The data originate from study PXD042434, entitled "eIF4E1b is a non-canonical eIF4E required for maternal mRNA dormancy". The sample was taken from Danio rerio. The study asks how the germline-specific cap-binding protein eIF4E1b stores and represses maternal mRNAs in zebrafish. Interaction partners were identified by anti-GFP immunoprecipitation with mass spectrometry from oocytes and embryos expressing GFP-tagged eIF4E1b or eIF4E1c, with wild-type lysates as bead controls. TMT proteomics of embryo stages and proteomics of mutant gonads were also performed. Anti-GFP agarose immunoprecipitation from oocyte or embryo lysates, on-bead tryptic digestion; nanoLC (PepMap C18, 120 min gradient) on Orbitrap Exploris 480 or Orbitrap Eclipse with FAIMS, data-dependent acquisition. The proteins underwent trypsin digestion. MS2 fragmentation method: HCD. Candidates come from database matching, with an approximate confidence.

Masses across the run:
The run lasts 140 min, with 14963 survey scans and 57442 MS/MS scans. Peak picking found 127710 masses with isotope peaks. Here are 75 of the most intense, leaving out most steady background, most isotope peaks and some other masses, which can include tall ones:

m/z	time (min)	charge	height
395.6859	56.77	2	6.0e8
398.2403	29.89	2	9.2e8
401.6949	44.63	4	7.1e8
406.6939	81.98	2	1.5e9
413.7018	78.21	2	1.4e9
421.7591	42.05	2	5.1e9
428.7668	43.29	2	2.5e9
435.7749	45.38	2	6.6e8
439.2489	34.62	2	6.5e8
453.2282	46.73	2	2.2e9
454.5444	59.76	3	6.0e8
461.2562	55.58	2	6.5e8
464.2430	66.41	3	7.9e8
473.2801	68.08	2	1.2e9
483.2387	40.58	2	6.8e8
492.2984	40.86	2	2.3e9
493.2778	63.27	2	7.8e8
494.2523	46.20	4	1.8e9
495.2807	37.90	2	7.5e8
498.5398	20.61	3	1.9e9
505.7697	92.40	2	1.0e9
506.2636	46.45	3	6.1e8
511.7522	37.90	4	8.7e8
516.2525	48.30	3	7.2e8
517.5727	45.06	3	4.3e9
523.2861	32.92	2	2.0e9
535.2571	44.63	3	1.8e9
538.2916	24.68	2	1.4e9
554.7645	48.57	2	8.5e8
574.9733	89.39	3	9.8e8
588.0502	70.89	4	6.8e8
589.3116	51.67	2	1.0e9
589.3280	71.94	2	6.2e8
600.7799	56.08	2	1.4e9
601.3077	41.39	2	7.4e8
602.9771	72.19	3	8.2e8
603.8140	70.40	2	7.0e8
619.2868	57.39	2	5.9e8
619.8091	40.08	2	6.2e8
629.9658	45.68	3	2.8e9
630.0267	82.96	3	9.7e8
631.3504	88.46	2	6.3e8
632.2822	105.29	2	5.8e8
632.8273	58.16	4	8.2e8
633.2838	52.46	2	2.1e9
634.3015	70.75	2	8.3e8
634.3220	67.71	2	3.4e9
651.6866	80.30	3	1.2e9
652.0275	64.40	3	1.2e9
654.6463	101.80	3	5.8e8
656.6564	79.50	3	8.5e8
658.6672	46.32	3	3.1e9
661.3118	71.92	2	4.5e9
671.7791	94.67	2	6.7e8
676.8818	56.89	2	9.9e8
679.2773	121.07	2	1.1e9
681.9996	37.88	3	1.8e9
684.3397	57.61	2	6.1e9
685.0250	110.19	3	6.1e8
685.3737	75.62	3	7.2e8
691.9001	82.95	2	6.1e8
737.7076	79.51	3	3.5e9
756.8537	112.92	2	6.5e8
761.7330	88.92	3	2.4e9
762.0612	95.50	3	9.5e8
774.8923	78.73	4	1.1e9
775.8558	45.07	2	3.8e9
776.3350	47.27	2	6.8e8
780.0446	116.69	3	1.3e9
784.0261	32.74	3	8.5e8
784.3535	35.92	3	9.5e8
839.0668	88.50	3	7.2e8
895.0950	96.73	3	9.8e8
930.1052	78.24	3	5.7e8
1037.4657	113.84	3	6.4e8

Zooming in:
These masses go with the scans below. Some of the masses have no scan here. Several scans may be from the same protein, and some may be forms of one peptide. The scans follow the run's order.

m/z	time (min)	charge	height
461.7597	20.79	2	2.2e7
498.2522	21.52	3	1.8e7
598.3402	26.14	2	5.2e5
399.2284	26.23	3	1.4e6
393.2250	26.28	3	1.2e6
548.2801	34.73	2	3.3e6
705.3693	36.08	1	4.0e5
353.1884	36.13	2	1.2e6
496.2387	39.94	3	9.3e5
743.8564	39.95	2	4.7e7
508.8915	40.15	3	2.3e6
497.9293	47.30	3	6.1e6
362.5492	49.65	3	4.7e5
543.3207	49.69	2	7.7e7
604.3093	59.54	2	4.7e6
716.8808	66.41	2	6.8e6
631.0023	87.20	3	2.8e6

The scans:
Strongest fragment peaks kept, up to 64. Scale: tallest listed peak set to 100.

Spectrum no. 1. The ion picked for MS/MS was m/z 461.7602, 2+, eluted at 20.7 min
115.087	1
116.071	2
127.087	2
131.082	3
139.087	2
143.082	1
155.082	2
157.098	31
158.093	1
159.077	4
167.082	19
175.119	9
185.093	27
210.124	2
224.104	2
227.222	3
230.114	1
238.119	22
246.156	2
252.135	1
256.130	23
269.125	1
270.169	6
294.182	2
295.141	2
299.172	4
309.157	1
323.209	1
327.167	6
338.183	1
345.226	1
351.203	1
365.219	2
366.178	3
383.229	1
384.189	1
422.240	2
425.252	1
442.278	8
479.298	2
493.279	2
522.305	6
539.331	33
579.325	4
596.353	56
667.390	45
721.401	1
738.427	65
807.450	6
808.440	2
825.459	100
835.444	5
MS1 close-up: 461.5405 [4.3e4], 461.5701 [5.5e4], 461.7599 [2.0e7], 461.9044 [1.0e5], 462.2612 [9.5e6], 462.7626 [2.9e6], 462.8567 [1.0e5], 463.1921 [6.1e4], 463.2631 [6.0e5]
Best hit: PSAAGPPVAR, very high, 99%
Peaks accounted for: 175.119 (y1), 246.156 (y2), 345.226 (y3), 442.278 (y4), 539.331 (y5), 270.169 (y5^2), 596.353 (y6), 667.390 (y7), 738.427 (y8), 825.459 (y9), 185.093 (b2), 256.130 (b3), 327.167 (b4), 384.189 (b5), 158.093 (y1-NH3), 425.252 (y4-NH3), 522.305 (y5-NH3), 579.325 (y6-NH3), 721.401 (y8-NH3), 807.450 (y9-H2O), 808.440 (y9-NH3), 167.082 (b2-H2O), 238.119 (b3-H2O), 309.157 (b4-H2O), 366.178 (b5-H2O), 157.098 (a2), 299.172 (a4), 115.087 (AA-CO internal), 127.087 (GP-CO internal), 131.082 (SA-CO internal), 143.082 (AA internal), 155.082 (GP internal), 159.077 (SA internal), 230.114 (SAA internal), 252.135 (GPP internal), 294.182 (PPV internal), 351.203 (GPPV internal), 365.219 (PPVA internal)

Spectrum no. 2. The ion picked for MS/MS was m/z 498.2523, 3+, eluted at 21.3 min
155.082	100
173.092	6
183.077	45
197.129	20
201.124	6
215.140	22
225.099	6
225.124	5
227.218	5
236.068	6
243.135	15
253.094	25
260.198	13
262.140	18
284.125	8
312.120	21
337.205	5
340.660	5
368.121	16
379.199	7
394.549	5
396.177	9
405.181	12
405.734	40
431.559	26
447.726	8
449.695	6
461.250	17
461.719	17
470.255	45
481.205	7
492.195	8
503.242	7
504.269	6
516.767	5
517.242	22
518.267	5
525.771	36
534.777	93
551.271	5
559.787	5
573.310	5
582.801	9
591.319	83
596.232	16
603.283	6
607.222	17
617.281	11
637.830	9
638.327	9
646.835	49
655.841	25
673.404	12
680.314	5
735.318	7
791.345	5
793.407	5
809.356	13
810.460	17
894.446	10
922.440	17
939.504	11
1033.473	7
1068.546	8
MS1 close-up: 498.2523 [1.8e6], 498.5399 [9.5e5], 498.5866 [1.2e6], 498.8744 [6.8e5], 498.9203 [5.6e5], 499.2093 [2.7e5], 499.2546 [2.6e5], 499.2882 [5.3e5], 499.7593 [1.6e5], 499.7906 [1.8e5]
Best hit: unassigned

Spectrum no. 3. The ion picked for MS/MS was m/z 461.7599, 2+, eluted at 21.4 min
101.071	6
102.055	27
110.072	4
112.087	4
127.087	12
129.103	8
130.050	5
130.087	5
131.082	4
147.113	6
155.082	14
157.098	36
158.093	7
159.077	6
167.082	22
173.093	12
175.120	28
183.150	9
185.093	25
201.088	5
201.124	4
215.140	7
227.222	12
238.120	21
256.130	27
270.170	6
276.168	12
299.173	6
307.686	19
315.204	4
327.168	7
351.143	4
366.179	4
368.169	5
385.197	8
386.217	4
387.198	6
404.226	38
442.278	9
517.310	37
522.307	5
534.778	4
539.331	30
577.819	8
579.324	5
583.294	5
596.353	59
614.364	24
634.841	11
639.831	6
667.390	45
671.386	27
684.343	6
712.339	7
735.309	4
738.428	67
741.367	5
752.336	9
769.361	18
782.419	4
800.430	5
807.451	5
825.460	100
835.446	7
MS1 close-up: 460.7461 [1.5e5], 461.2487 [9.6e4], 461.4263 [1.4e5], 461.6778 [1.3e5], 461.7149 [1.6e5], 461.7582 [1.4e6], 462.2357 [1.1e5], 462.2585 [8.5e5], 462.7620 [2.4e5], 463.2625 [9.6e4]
The same precursor as scan 1. Recurring here: scan 1's y1, y4, y5, y5^2, y6, y7, y8 and y9.
Best hit: PSAAGPPVAR, very high, 99%
Peaks accounted for: 175.120 (y1), 442.278 (y4), 539.331 (y5), 270.170 (y5^2), 596.353 (y6), 667.390 (y7), 738.428 (y8), 825.460 (y9), 185.093 (b2), 256.130 (b3), 327.168 (b4), 158.093 (y1-NH3), 522.307 (y5-NH3), 579.324 (y6-NH3), 807.451 (y9-H2O), 404.226 (y9-H2O^2), 167.082 (b2-H2O), 238.120 (b3-H2O), 366.179 (b5-H2O), 157.098 (a2), 299.173 (a4), 127.087 (GP-CO internal), 131.082 (SA-CO internal), 155.082 (GP internal), 159.077 (SA internal), 112.087 (imm(R-NH3))

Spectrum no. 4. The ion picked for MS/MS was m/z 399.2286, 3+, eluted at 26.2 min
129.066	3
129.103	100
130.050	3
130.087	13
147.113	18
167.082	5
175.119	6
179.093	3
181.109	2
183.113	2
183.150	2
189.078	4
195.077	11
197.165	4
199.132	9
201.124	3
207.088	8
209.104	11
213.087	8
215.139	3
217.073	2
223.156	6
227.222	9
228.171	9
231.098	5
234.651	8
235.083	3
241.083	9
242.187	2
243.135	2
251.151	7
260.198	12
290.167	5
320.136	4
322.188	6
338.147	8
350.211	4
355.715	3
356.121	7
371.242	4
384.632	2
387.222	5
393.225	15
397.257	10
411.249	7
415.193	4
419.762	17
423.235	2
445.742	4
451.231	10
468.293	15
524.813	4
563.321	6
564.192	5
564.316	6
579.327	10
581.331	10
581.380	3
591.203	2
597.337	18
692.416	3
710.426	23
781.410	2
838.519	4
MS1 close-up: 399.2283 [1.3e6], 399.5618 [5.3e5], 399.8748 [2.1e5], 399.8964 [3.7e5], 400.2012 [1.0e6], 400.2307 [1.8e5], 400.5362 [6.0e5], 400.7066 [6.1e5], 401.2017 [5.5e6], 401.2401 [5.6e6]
Best hit: EEVKLEAHIK, very high, 99%
Peaks accounted for: 147.113 (y1), 260.198 (y2), 397.257 (y3), 199.132 (y3^2), 468.293 (y4), 234.651 (y4^2), 597.337 (y5), 710.426 (y6), 355.715 (y6^2), 838.519 (y7), 419.762 (y7^2), 129.103 (y1-H2O), 130.087 (y1-NH3), 242.187 (y2-H2O), 579.327 (y5-H2O), 290.167 (y5-H2O^2), 692.416 (y6-H2O), 411.249 (y7-NH3^2), 524.813 (y9-H2O^2), 241.083 (b2-H2O), 581.331 (b5-H2O), 781.410 (b7-H2O), 231.098 (a2), 393.225 (prec-H2O^3), 181.109 (AH-CO internal), 209.104 (AH internal), 215.139 (LE-CO internal), 223.156 (HI-CO internal), 228.171 (VK internal), 243.135 (LE internal), 251.151 (HI internal), 320.136 (EAH-H2O internal), 322.188 (AHI internal), 338.147 (EAH internal), 451.231 (LEAH internal)

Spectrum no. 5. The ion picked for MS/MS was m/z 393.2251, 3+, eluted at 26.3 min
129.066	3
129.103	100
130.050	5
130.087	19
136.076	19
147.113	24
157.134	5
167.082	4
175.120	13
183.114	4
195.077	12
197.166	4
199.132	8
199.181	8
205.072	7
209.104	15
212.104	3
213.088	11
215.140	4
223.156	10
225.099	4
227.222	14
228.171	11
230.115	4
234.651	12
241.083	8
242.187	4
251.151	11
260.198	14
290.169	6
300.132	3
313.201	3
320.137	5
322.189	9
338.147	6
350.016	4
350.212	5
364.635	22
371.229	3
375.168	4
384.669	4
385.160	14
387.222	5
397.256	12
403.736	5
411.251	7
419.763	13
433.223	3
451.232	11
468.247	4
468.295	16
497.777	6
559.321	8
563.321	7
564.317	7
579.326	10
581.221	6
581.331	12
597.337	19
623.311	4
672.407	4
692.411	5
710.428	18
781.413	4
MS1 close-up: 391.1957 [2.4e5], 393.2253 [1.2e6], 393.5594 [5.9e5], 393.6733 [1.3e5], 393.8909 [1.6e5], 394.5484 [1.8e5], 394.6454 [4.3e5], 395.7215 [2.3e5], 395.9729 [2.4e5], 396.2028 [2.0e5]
Best hit: EE[Dehydrated]VKLEAHIK, low, 50%; else E[Dehydrated]EVKLEAHIK, low, 40%
Too few site-determining ions to place the modification firmly.
Peaks accounted for, assuming the first: 147.113 (y1), 260.198 (y2), 397.256 (y3), 199.132 (y3^2), 468.295 (y4), 234.651 (y4^2), 597.337 (y5), 710.428 (y6), 419.763 (y7^2), 313.201 (y8^3), 350.212 (y9^3), 241.083 (b2), 468.247 (b4), 581.331 (b5), 781.413 (b7), 129.103 (y1-H2O), 130.087 (y1-NH3), 242.187 (y2-H2O), 579.326 (y5-H2O), 290.169 (y5-H2O^2), 692.411 (y6-H2O), 411.251 (y7-NH3^2), 563.321 (b5-H2O), 213.088 (a2), 387.222 (prec-H2O^3), 320.137 (EAH-H2O internal), 322.189 (AHI internal), 338.147 (EAH internal), 371.229 (KLE internal), 451.232 (LEAH internal)

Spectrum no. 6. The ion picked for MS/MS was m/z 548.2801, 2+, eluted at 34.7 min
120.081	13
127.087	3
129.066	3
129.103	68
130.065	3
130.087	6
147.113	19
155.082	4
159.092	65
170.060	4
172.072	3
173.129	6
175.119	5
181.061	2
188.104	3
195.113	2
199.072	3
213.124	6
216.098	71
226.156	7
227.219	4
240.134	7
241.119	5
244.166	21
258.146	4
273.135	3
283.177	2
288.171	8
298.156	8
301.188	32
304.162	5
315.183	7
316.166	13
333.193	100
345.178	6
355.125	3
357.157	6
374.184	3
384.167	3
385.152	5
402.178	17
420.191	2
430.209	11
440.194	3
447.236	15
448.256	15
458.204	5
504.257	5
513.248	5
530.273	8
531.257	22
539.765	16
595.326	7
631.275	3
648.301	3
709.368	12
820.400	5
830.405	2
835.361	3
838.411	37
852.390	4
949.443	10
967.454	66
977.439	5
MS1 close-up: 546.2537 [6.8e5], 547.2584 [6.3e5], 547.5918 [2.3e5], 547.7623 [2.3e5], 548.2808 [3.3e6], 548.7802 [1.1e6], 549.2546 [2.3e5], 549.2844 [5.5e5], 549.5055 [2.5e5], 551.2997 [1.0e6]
Best hit: KEENFFGPK, very high, 99%
Peaks accounted for: 147.113 (y1), 244.166 (y2), 301.188 (y3), 448.256 (y4), 595.326 (y5), 709.368 (y6), 838.411 (y7), 967.454 (y8), 258.146 (b2), 648.301 (b5), 852.390 (b7), 949.443 (b8), 129.103 (y1-H2O), 130.087 (y1-NH3), 226.156 (y2-H2O), 283.177 (y3-H2O), 820.400 (y7-H2O), 240.134 (b2-H2O), 241.119 (b2-NH3), 631.275 (b5-NH3), 835.361 (b7-NH3), 539.765 (prec-NH3^2), 120.081 (imm(F))

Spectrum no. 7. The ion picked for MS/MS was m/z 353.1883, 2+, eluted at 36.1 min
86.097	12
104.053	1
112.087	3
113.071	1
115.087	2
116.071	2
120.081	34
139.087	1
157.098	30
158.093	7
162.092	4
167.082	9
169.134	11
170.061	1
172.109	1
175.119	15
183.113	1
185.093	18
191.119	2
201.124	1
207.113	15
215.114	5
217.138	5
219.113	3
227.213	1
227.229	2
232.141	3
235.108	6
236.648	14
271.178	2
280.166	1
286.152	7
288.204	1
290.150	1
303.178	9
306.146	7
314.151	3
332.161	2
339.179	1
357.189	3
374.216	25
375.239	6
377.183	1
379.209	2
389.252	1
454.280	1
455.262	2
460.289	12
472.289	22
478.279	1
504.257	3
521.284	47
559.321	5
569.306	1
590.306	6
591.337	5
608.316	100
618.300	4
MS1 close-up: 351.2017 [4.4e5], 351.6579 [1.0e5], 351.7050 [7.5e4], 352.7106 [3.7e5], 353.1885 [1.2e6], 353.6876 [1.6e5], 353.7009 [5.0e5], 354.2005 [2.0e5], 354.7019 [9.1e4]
Best hit: PSFAAGR, very high, 99%
Peaks accounted for: 175.119 (y1), 232.141 (y2), 303.178 (y3), 374.216 (y4), 521.284 (y5), 608.316 (y6), 185.093 (b2), 332.161 (b3), 158.093 (y1-NH3), 215.114 (y2-NH3), 286.152 (y3-NH3), 357.189 (y4-NH3), 504.257 (y5-NH3), 590.306 (y6-H2O), 167.082 (b2-H2O), 314.151 (b3-H2O), 157.098 (a2), 191.119 (FA-CO internal), 207.113 (SF-CO internal), 219.113 (FA internal), 235.108 (SF internal), 290.150 (FAA internal), 306.146 (SFA internal), 377.183 (SFAA internal), 112.087 (imm(R-NH3)), 120.081 (imm(F))

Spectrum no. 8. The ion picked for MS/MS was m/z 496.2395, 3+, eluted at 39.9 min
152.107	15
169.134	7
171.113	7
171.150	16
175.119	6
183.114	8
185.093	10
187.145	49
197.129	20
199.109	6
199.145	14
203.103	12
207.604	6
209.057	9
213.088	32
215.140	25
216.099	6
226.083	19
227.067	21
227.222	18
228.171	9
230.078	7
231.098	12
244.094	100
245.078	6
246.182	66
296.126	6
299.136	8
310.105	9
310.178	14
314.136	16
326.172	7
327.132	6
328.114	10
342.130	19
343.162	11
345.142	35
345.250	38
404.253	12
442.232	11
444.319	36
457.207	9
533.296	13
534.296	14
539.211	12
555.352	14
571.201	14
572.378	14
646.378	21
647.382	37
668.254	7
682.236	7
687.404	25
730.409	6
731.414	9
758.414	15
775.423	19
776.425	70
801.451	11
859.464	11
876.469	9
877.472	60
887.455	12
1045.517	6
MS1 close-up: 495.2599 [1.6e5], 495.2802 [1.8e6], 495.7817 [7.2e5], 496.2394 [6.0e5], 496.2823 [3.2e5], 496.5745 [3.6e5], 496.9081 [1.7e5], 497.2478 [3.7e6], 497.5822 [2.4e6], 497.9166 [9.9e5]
Best hit: DQTPDENDQVVVK, very high, 99%
Peaks accounted for: 246.182 (y2), 345.250 (y3), 444.319 (y4), 572.378 (y5), 687.404 (y6), 801.451 (y7), 1045.517 (y9), 244.094 (b2), 345.142 (b3), 228.171 (y2-H2O), 555.352 (y5-NH3), 226.083 (b2-H2O), 227.067 (b2-NH3), 327.132 (b3-H2O), 328.114 (b3-NH3), 539.211 (b5-H2O), 668.254 (b6-H2O), 216.099 (a2), 296.126 (TPD-H2O internal), 314.136 (TPD internal), 342.130 (PDE internal), 343.162 (DQV internal), 442.232 (DQVV internal), 457.207 (NDQV internal), 571.201 (PDEND internal)
Likely co-fragmented peptide: LTELEGTVK/2 at m/z 495.28, with 215.140 (b2), 404.253 (y4), 533.296 (y5), 646.378 (y6), 775.423 (y7), 876.469 (y8)

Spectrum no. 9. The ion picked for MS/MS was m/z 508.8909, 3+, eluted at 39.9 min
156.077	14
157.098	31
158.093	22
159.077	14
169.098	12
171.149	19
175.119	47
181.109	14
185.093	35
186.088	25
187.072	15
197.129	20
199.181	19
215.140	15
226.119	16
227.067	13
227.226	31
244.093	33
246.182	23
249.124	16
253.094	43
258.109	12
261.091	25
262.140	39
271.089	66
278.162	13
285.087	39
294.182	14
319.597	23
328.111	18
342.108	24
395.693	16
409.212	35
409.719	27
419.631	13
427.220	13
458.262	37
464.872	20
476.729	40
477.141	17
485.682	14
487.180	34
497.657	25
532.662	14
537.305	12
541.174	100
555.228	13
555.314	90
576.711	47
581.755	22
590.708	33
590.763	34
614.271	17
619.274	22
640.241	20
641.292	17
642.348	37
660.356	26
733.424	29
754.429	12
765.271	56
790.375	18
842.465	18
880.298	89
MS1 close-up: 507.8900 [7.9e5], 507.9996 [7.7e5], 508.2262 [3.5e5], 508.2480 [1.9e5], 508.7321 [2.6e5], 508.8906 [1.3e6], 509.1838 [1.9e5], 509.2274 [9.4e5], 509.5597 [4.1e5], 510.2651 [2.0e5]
Best hit: DQTPDENDQVVVK, carrying a potassium ion in place of a proton (+37.956 Da) at an undetermined site, very low, 30%
Peaks accounted for: 246.182 (y2), 590.763 (y10^2), 641.292 (y11^2), 244.093 (b2), 581.755 (y10-H2O^2), 227.067 (b2-NH3), 328.111 (b3-NH3)

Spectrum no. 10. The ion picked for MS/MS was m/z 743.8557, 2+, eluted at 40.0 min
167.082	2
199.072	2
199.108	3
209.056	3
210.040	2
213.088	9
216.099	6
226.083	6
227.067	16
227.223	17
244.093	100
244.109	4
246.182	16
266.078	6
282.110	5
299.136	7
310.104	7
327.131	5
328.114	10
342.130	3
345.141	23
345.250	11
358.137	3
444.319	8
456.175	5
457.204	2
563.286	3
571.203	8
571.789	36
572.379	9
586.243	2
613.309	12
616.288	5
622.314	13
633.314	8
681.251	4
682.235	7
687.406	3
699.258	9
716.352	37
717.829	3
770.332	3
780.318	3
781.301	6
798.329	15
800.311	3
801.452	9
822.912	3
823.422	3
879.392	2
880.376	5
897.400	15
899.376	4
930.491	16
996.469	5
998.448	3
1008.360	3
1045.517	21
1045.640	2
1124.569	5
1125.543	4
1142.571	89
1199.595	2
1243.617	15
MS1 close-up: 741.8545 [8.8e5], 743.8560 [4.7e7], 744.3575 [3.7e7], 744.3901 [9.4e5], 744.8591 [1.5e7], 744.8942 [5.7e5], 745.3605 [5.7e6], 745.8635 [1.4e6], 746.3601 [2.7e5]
The same neutral mass as scan 8, in a different charge state and at about the same time. Recurring here: scan 8's b3, y2, y3, y4, y5, y6, y7 and y9.
Best hit: DQTPDENDQVVVK, very high, 99%
Peaks accounted for: 246.182 (y2), 345.250 (y3), 444.319 (y4), 572.379 (y5), 687.406 (y6), 801.452 (y7), 930.491 (y8), 1045.517 (y9), 1142.571 (y10), 571.789 (y10^2), 1243.617 (y11), 622.314 (y11^2), 244.093 (b2), 345.141 (b3), 800.311 (b7), 1124.569 (y10-H2O), 1125.543 (y10-NH3), 613.309 (y11-H2O^2), 226.083 (b2-H2O), 227.067 (b2-NH3), 327.131 (b3-H2O), 328.114 (b3-NH3), 216.099 (a2), 199.108 (TP internal), 213.088 (PD internal), 342.130 (PDE internal), 358.137 (NDQ internal), 456.175 (PDEN internal), 457.204 (NDQV internal), 571.203 (PDEND internal), 699.258 (PDENDQ internal)

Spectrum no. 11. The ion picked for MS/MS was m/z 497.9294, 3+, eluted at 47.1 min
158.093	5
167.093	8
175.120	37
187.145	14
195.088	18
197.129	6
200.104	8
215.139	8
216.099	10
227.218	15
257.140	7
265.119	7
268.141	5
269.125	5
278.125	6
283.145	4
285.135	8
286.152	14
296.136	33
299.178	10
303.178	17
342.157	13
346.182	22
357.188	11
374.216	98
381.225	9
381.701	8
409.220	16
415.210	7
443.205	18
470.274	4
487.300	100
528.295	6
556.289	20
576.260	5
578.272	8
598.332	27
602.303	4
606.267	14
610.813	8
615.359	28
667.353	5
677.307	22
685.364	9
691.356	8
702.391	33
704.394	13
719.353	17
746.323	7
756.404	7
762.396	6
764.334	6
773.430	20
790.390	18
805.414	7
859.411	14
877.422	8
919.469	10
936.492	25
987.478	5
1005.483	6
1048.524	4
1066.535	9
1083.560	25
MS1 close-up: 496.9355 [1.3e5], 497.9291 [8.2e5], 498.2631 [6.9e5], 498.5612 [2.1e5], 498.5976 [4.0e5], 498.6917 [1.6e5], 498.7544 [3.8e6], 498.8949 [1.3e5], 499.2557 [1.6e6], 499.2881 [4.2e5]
Best hit: ITGHFYASQLAQR, very high, 99%
Peaks accounted for: 175.120 (y1), 303.178 (y2), 374.216 (y3), 487.300 (y4), 615.359 (y5), 702.391 (y6), 773.430 (y7), 936.492 (y8), 1083.560 (y9), 610.813 (y10^2), 215.139 (b2), 409.220 (b4), 556.289 (b5), 719.353 (b6), 790.390 (b7), 877.422 (b8), 1005.483 (b9), 158.093 (y1-NH3), 286.152 (y2-NH3), 357.188 (y3-NH3), 470.274 (y4-NH3), 598.332 (y5-NH3), 685.364 (y6-NH3), 756.404 (y7-NH3), 919.469 (y8-NH3), 1066.535 (y9-NH3), 602.303 (y10-NH3^2), 197.129 (b2-H2O), 859.411 (b8-H2O), 987.478 (b9-H2O), 187.145 (a2), 381.225 (a4), 528.295 (a5), 691.356 (a6), 762.396 (a7), 167.093 (GH-CO internal), 195.088 (GH internal), 200.104 (AQ internal), 216.099 (SQ internal), 257.140 (HF-CO internal), 278.125 (TGH-H2O internal), 285.135 (HF internal), 296.136 (TGH internal), 342.157 (GHF internal), 443.205 (TGHF internal)

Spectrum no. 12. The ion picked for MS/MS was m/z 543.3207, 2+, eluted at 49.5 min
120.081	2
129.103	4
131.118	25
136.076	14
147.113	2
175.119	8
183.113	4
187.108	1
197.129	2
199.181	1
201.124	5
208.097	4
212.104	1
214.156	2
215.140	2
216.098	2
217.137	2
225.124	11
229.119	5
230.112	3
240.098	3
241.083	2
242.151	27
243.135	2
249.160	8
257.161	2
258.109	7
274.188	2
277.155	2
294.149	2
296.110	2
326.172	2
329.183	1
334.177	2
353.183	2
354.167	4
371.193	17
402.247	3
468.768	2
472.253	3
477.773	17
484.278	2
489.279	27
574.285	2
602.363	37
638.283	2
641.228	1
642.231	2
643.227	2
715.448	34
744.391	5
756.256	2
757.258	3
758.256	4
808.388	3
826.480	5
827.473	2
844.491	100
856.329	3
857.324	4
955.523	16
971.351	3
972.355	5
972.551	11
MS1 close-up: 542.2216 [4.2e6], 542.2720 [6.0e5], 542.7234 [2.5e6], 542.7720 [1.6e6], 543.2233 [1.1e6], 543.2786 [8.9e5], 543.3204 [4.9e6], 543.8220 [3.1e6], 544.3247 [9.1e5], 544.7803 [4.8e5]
Best hit: IQEIISQVR, very high, 99%
Peaks accounted for: 175.119 (y1), 274.188 (y2), 402.247 (y3), 489.279 (y4), 602.363 (y5), 715.448 (y6), 844.491 (y7), 972.551 (y8), 242.151 (b2), 371.193 (b3), 484.278 (b4), 257.161 (y2-NH3), 472.253 (y4-NH3), 826.480 (y7-H2O), 955.523 (y8-NH3), 477.773 (y8-H2O^2), 225.124 (b2-NH3), 353.183 (b3-H2O), 354.167 (b3-NH3), 214.156 (a2), 183.113 (IS-H2O internal), 201.124 (IS internal), 215.140 (EI-CO internal), 216.098 (SQ internal), 230.112 (QE-CO internal), 240.098 (QE-H2O internal), 243.135 (EI internal), 258.109 (QE internal), 329.183 (ISQ internal)

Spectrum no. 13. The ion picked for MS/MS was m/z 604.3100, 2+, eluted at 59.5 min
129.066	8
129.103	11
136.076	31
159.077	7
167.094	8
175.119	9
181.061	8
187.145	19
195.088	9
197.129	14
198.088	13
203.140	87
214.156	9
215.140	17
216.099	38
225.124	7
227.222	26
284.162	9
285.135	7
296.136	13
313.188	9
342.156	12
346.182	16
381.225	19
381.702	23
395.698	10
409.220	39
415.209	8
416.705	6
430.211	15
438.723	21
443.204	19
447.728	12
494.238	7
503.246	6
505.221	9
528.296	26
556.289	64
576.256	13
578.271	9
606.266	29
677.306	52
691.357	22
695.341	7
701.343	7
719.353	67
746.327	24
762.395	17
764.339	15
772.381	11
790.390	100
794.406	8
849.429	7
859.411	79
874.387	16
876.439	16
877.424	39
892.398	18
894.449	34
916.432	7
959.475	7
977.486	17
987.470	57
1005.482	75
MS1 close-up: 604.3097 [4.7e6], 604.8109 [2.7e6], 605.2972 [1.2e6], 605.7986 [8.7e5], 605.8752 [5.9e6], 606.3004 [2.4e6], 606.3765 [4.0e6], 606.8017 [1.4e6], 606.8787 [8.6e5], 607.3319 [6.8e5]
Compared with scan 11, the neutral mass is about 284.16 Da lighter. The peaks in common include scan 11's b2, b4, b5, b6, b7, b8 and b9. Moved by the same mass: that scan's y4 to 203.140 (y2 here).
Best hit: ITGHFYASQLA, very high, 99%
Peaks accounted for: 203.140 (y2), 215.140 (b2), 409.220 (b4), 556.289 (b5), 719.353 (b6), 790.390 (b7), 395.698 (b7^2), 877.424 (b8), 1005.482 (b9), 503.246 (b9^2), 313.188 (y3-H2O), 197.129 (b2-H2O), 701.343 (b6-H2O), 772.381 (b7-H2O), 859.411 (b8-H2O), 430.211 (b8-H2O^2), 987.470 (b9-H2O), 494.238 (b9-H2O^2), 187.145 (a2), 381.225 (a4), 528.296 (a5), 691.357 (a6), 762.395 (a7), 849.429 (a8), 977.486 (a9), 159.077 (TG internal), 167.094 (GH-CO internal), 195.088 (GH internal), 198.088 (SQ-H2O internal), 216.099 (SQ internal), 285.135 (HF internal), 296.136 (TGH internal), 342.156 (GHF internal), 443.204 (TGHF internal), 505.221 (GHFY internal), 136.076 (imm(Y))

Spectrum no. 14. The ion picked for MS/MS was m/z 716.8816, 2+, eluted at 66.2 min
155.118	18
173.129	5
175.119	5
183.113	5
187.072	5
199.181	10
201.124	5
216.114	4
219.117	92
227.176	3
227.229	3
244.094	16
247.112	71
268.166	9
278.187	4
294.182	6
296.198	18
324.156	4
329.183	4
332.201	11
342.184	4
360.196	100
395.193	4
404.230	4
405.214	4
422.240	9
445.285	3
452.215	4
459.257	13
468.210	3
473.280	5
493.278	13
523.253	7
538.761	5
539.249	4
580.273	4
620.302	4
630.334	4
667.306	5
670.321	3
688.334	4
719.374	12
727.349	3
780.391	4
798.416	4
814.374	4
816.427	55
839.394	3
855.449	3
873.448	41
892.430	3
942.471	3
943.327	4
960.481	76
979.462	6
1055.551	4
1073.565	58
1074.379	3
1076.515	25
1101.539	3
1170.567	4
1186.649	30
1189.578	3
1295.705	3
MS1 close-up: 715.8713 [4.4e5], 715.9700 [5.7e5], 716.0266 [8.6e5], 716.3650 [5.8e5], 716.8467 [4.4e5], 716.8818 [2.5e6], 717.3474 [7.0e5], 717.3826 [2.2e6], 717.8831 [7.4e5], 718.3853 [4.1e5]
Best hit: M[Oxidation]VIISGPPEAQFK, very high, 99%
Peaks accounted for: 294.182 (y2), 422.240 (y3), 493.278 (y4), 719.374 (y6), 816.427 (y7), 873.448 (y8), 960.481 (y9), 1073.565 (y10), 1186.649 (y11), 247.112 (b2), 360.196 (b3), 473.280 (b4), 404.230 (y3-H2O), 405.214 (y3-NH3), 798.416 (y7-H2O), 942.471 (y9-H2O), 1055.551 (y10-H2O), 183.113 (b2-CH4SO), 296.198 (b3-CH4SO), 342.184 (b3-H2O), 219.117 (a2), 332.201 (a3), 445.285 (a4), 173.129 (IS-CO internal), 199.181 (II-CO internal), 201.124 (IS internal), 227.176 (II internal), 324.156 (PPE internal), 395.193 (PPEA internal), 523.253 (PPEAQ internal), 670.321 (PPEAQF internal)

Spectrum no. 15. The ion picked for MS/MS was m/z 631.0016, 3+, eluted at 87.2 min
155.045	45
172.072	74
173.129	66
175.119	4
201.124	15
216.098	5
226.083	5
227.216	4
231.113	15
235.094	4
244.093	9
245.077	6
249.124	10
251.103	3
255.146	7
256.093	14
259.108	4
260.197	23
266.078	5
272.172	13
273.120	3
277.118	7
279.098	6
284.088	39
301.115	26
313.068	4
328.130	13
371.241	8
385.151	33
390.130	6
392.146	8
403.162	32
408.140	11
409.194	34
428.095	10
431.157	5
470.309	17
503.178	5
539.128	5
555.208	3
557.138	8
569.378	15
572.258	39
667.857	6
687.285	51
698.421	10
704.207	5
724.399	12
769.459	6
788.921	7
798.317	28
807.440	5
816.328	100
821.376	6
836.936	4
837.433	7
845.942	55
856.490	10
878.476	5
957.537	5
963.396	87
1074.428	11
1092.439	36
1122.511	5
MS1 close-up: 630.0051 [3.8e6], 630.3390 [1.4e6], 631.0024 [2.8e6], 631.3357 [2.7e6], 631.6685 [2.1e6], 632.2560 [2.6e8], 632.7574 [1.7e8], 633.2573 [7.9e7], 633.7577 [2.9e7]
Best hit: none found

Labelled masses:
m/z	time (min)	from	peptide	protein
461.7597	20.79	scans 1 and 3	PSAAGPPVAR	igf2bp3
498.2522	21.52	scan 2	unknown	-
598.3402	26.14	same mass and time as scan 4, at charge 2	EEVKLEAHIK	igf2bp3
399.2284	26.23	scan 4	EEVKLEAHIK	igf2bp3
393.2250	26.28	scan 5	EE[Dehydrated]VKLEAHIK (site uncertain)	igf2bp3
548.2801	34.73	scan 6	KEENFFGPK	igf2bp3 (or a close relative)
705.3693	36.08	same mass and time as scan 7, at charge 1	PSFAAGR	igf2bp3
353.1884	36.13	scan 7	PSFAAGR	igf2bp3
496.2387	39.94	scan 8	DQTPDENDQVVVK	igf2bp3
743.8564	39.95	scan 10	DQTPDENDQVVVK	igf2bp3
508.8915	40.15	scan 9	DQTPDENDQVVVK with a potassium ion in place of a proton (+37.956 Da) (unlocalised) (only a guess)	igf2bp3, if the peptide is right
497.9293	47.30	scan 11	ITGHFYASQLAQR	igf2bp3
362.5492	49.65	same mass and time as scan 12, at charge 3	IQEIISQVR	igf2bp3
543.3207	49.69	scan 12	IQEIISQVR	igf2bp3
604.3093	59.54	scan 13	ITGHFYASQLA	igf2bp3
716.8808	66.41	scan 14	M[Oxidation]VIISGPPEAQFK	igf2bp3
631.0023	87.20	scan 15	unknown	-

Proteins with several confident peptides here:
- Scans 1, 3, 4, 5, 6, 7, 8, 10, 11, 12, 13 and 14: 9 peptides of Insulin-like growth factor 2 mRNA-binding protein 3 (igf2bp3, Q9PW80). These scans cover residues 456-468, 478-496, 498-504, 529-554, 556-564 and 571-580 of its 582 residues. 1 of the peptides could also come from a close relative. Scan 9 may belong here too.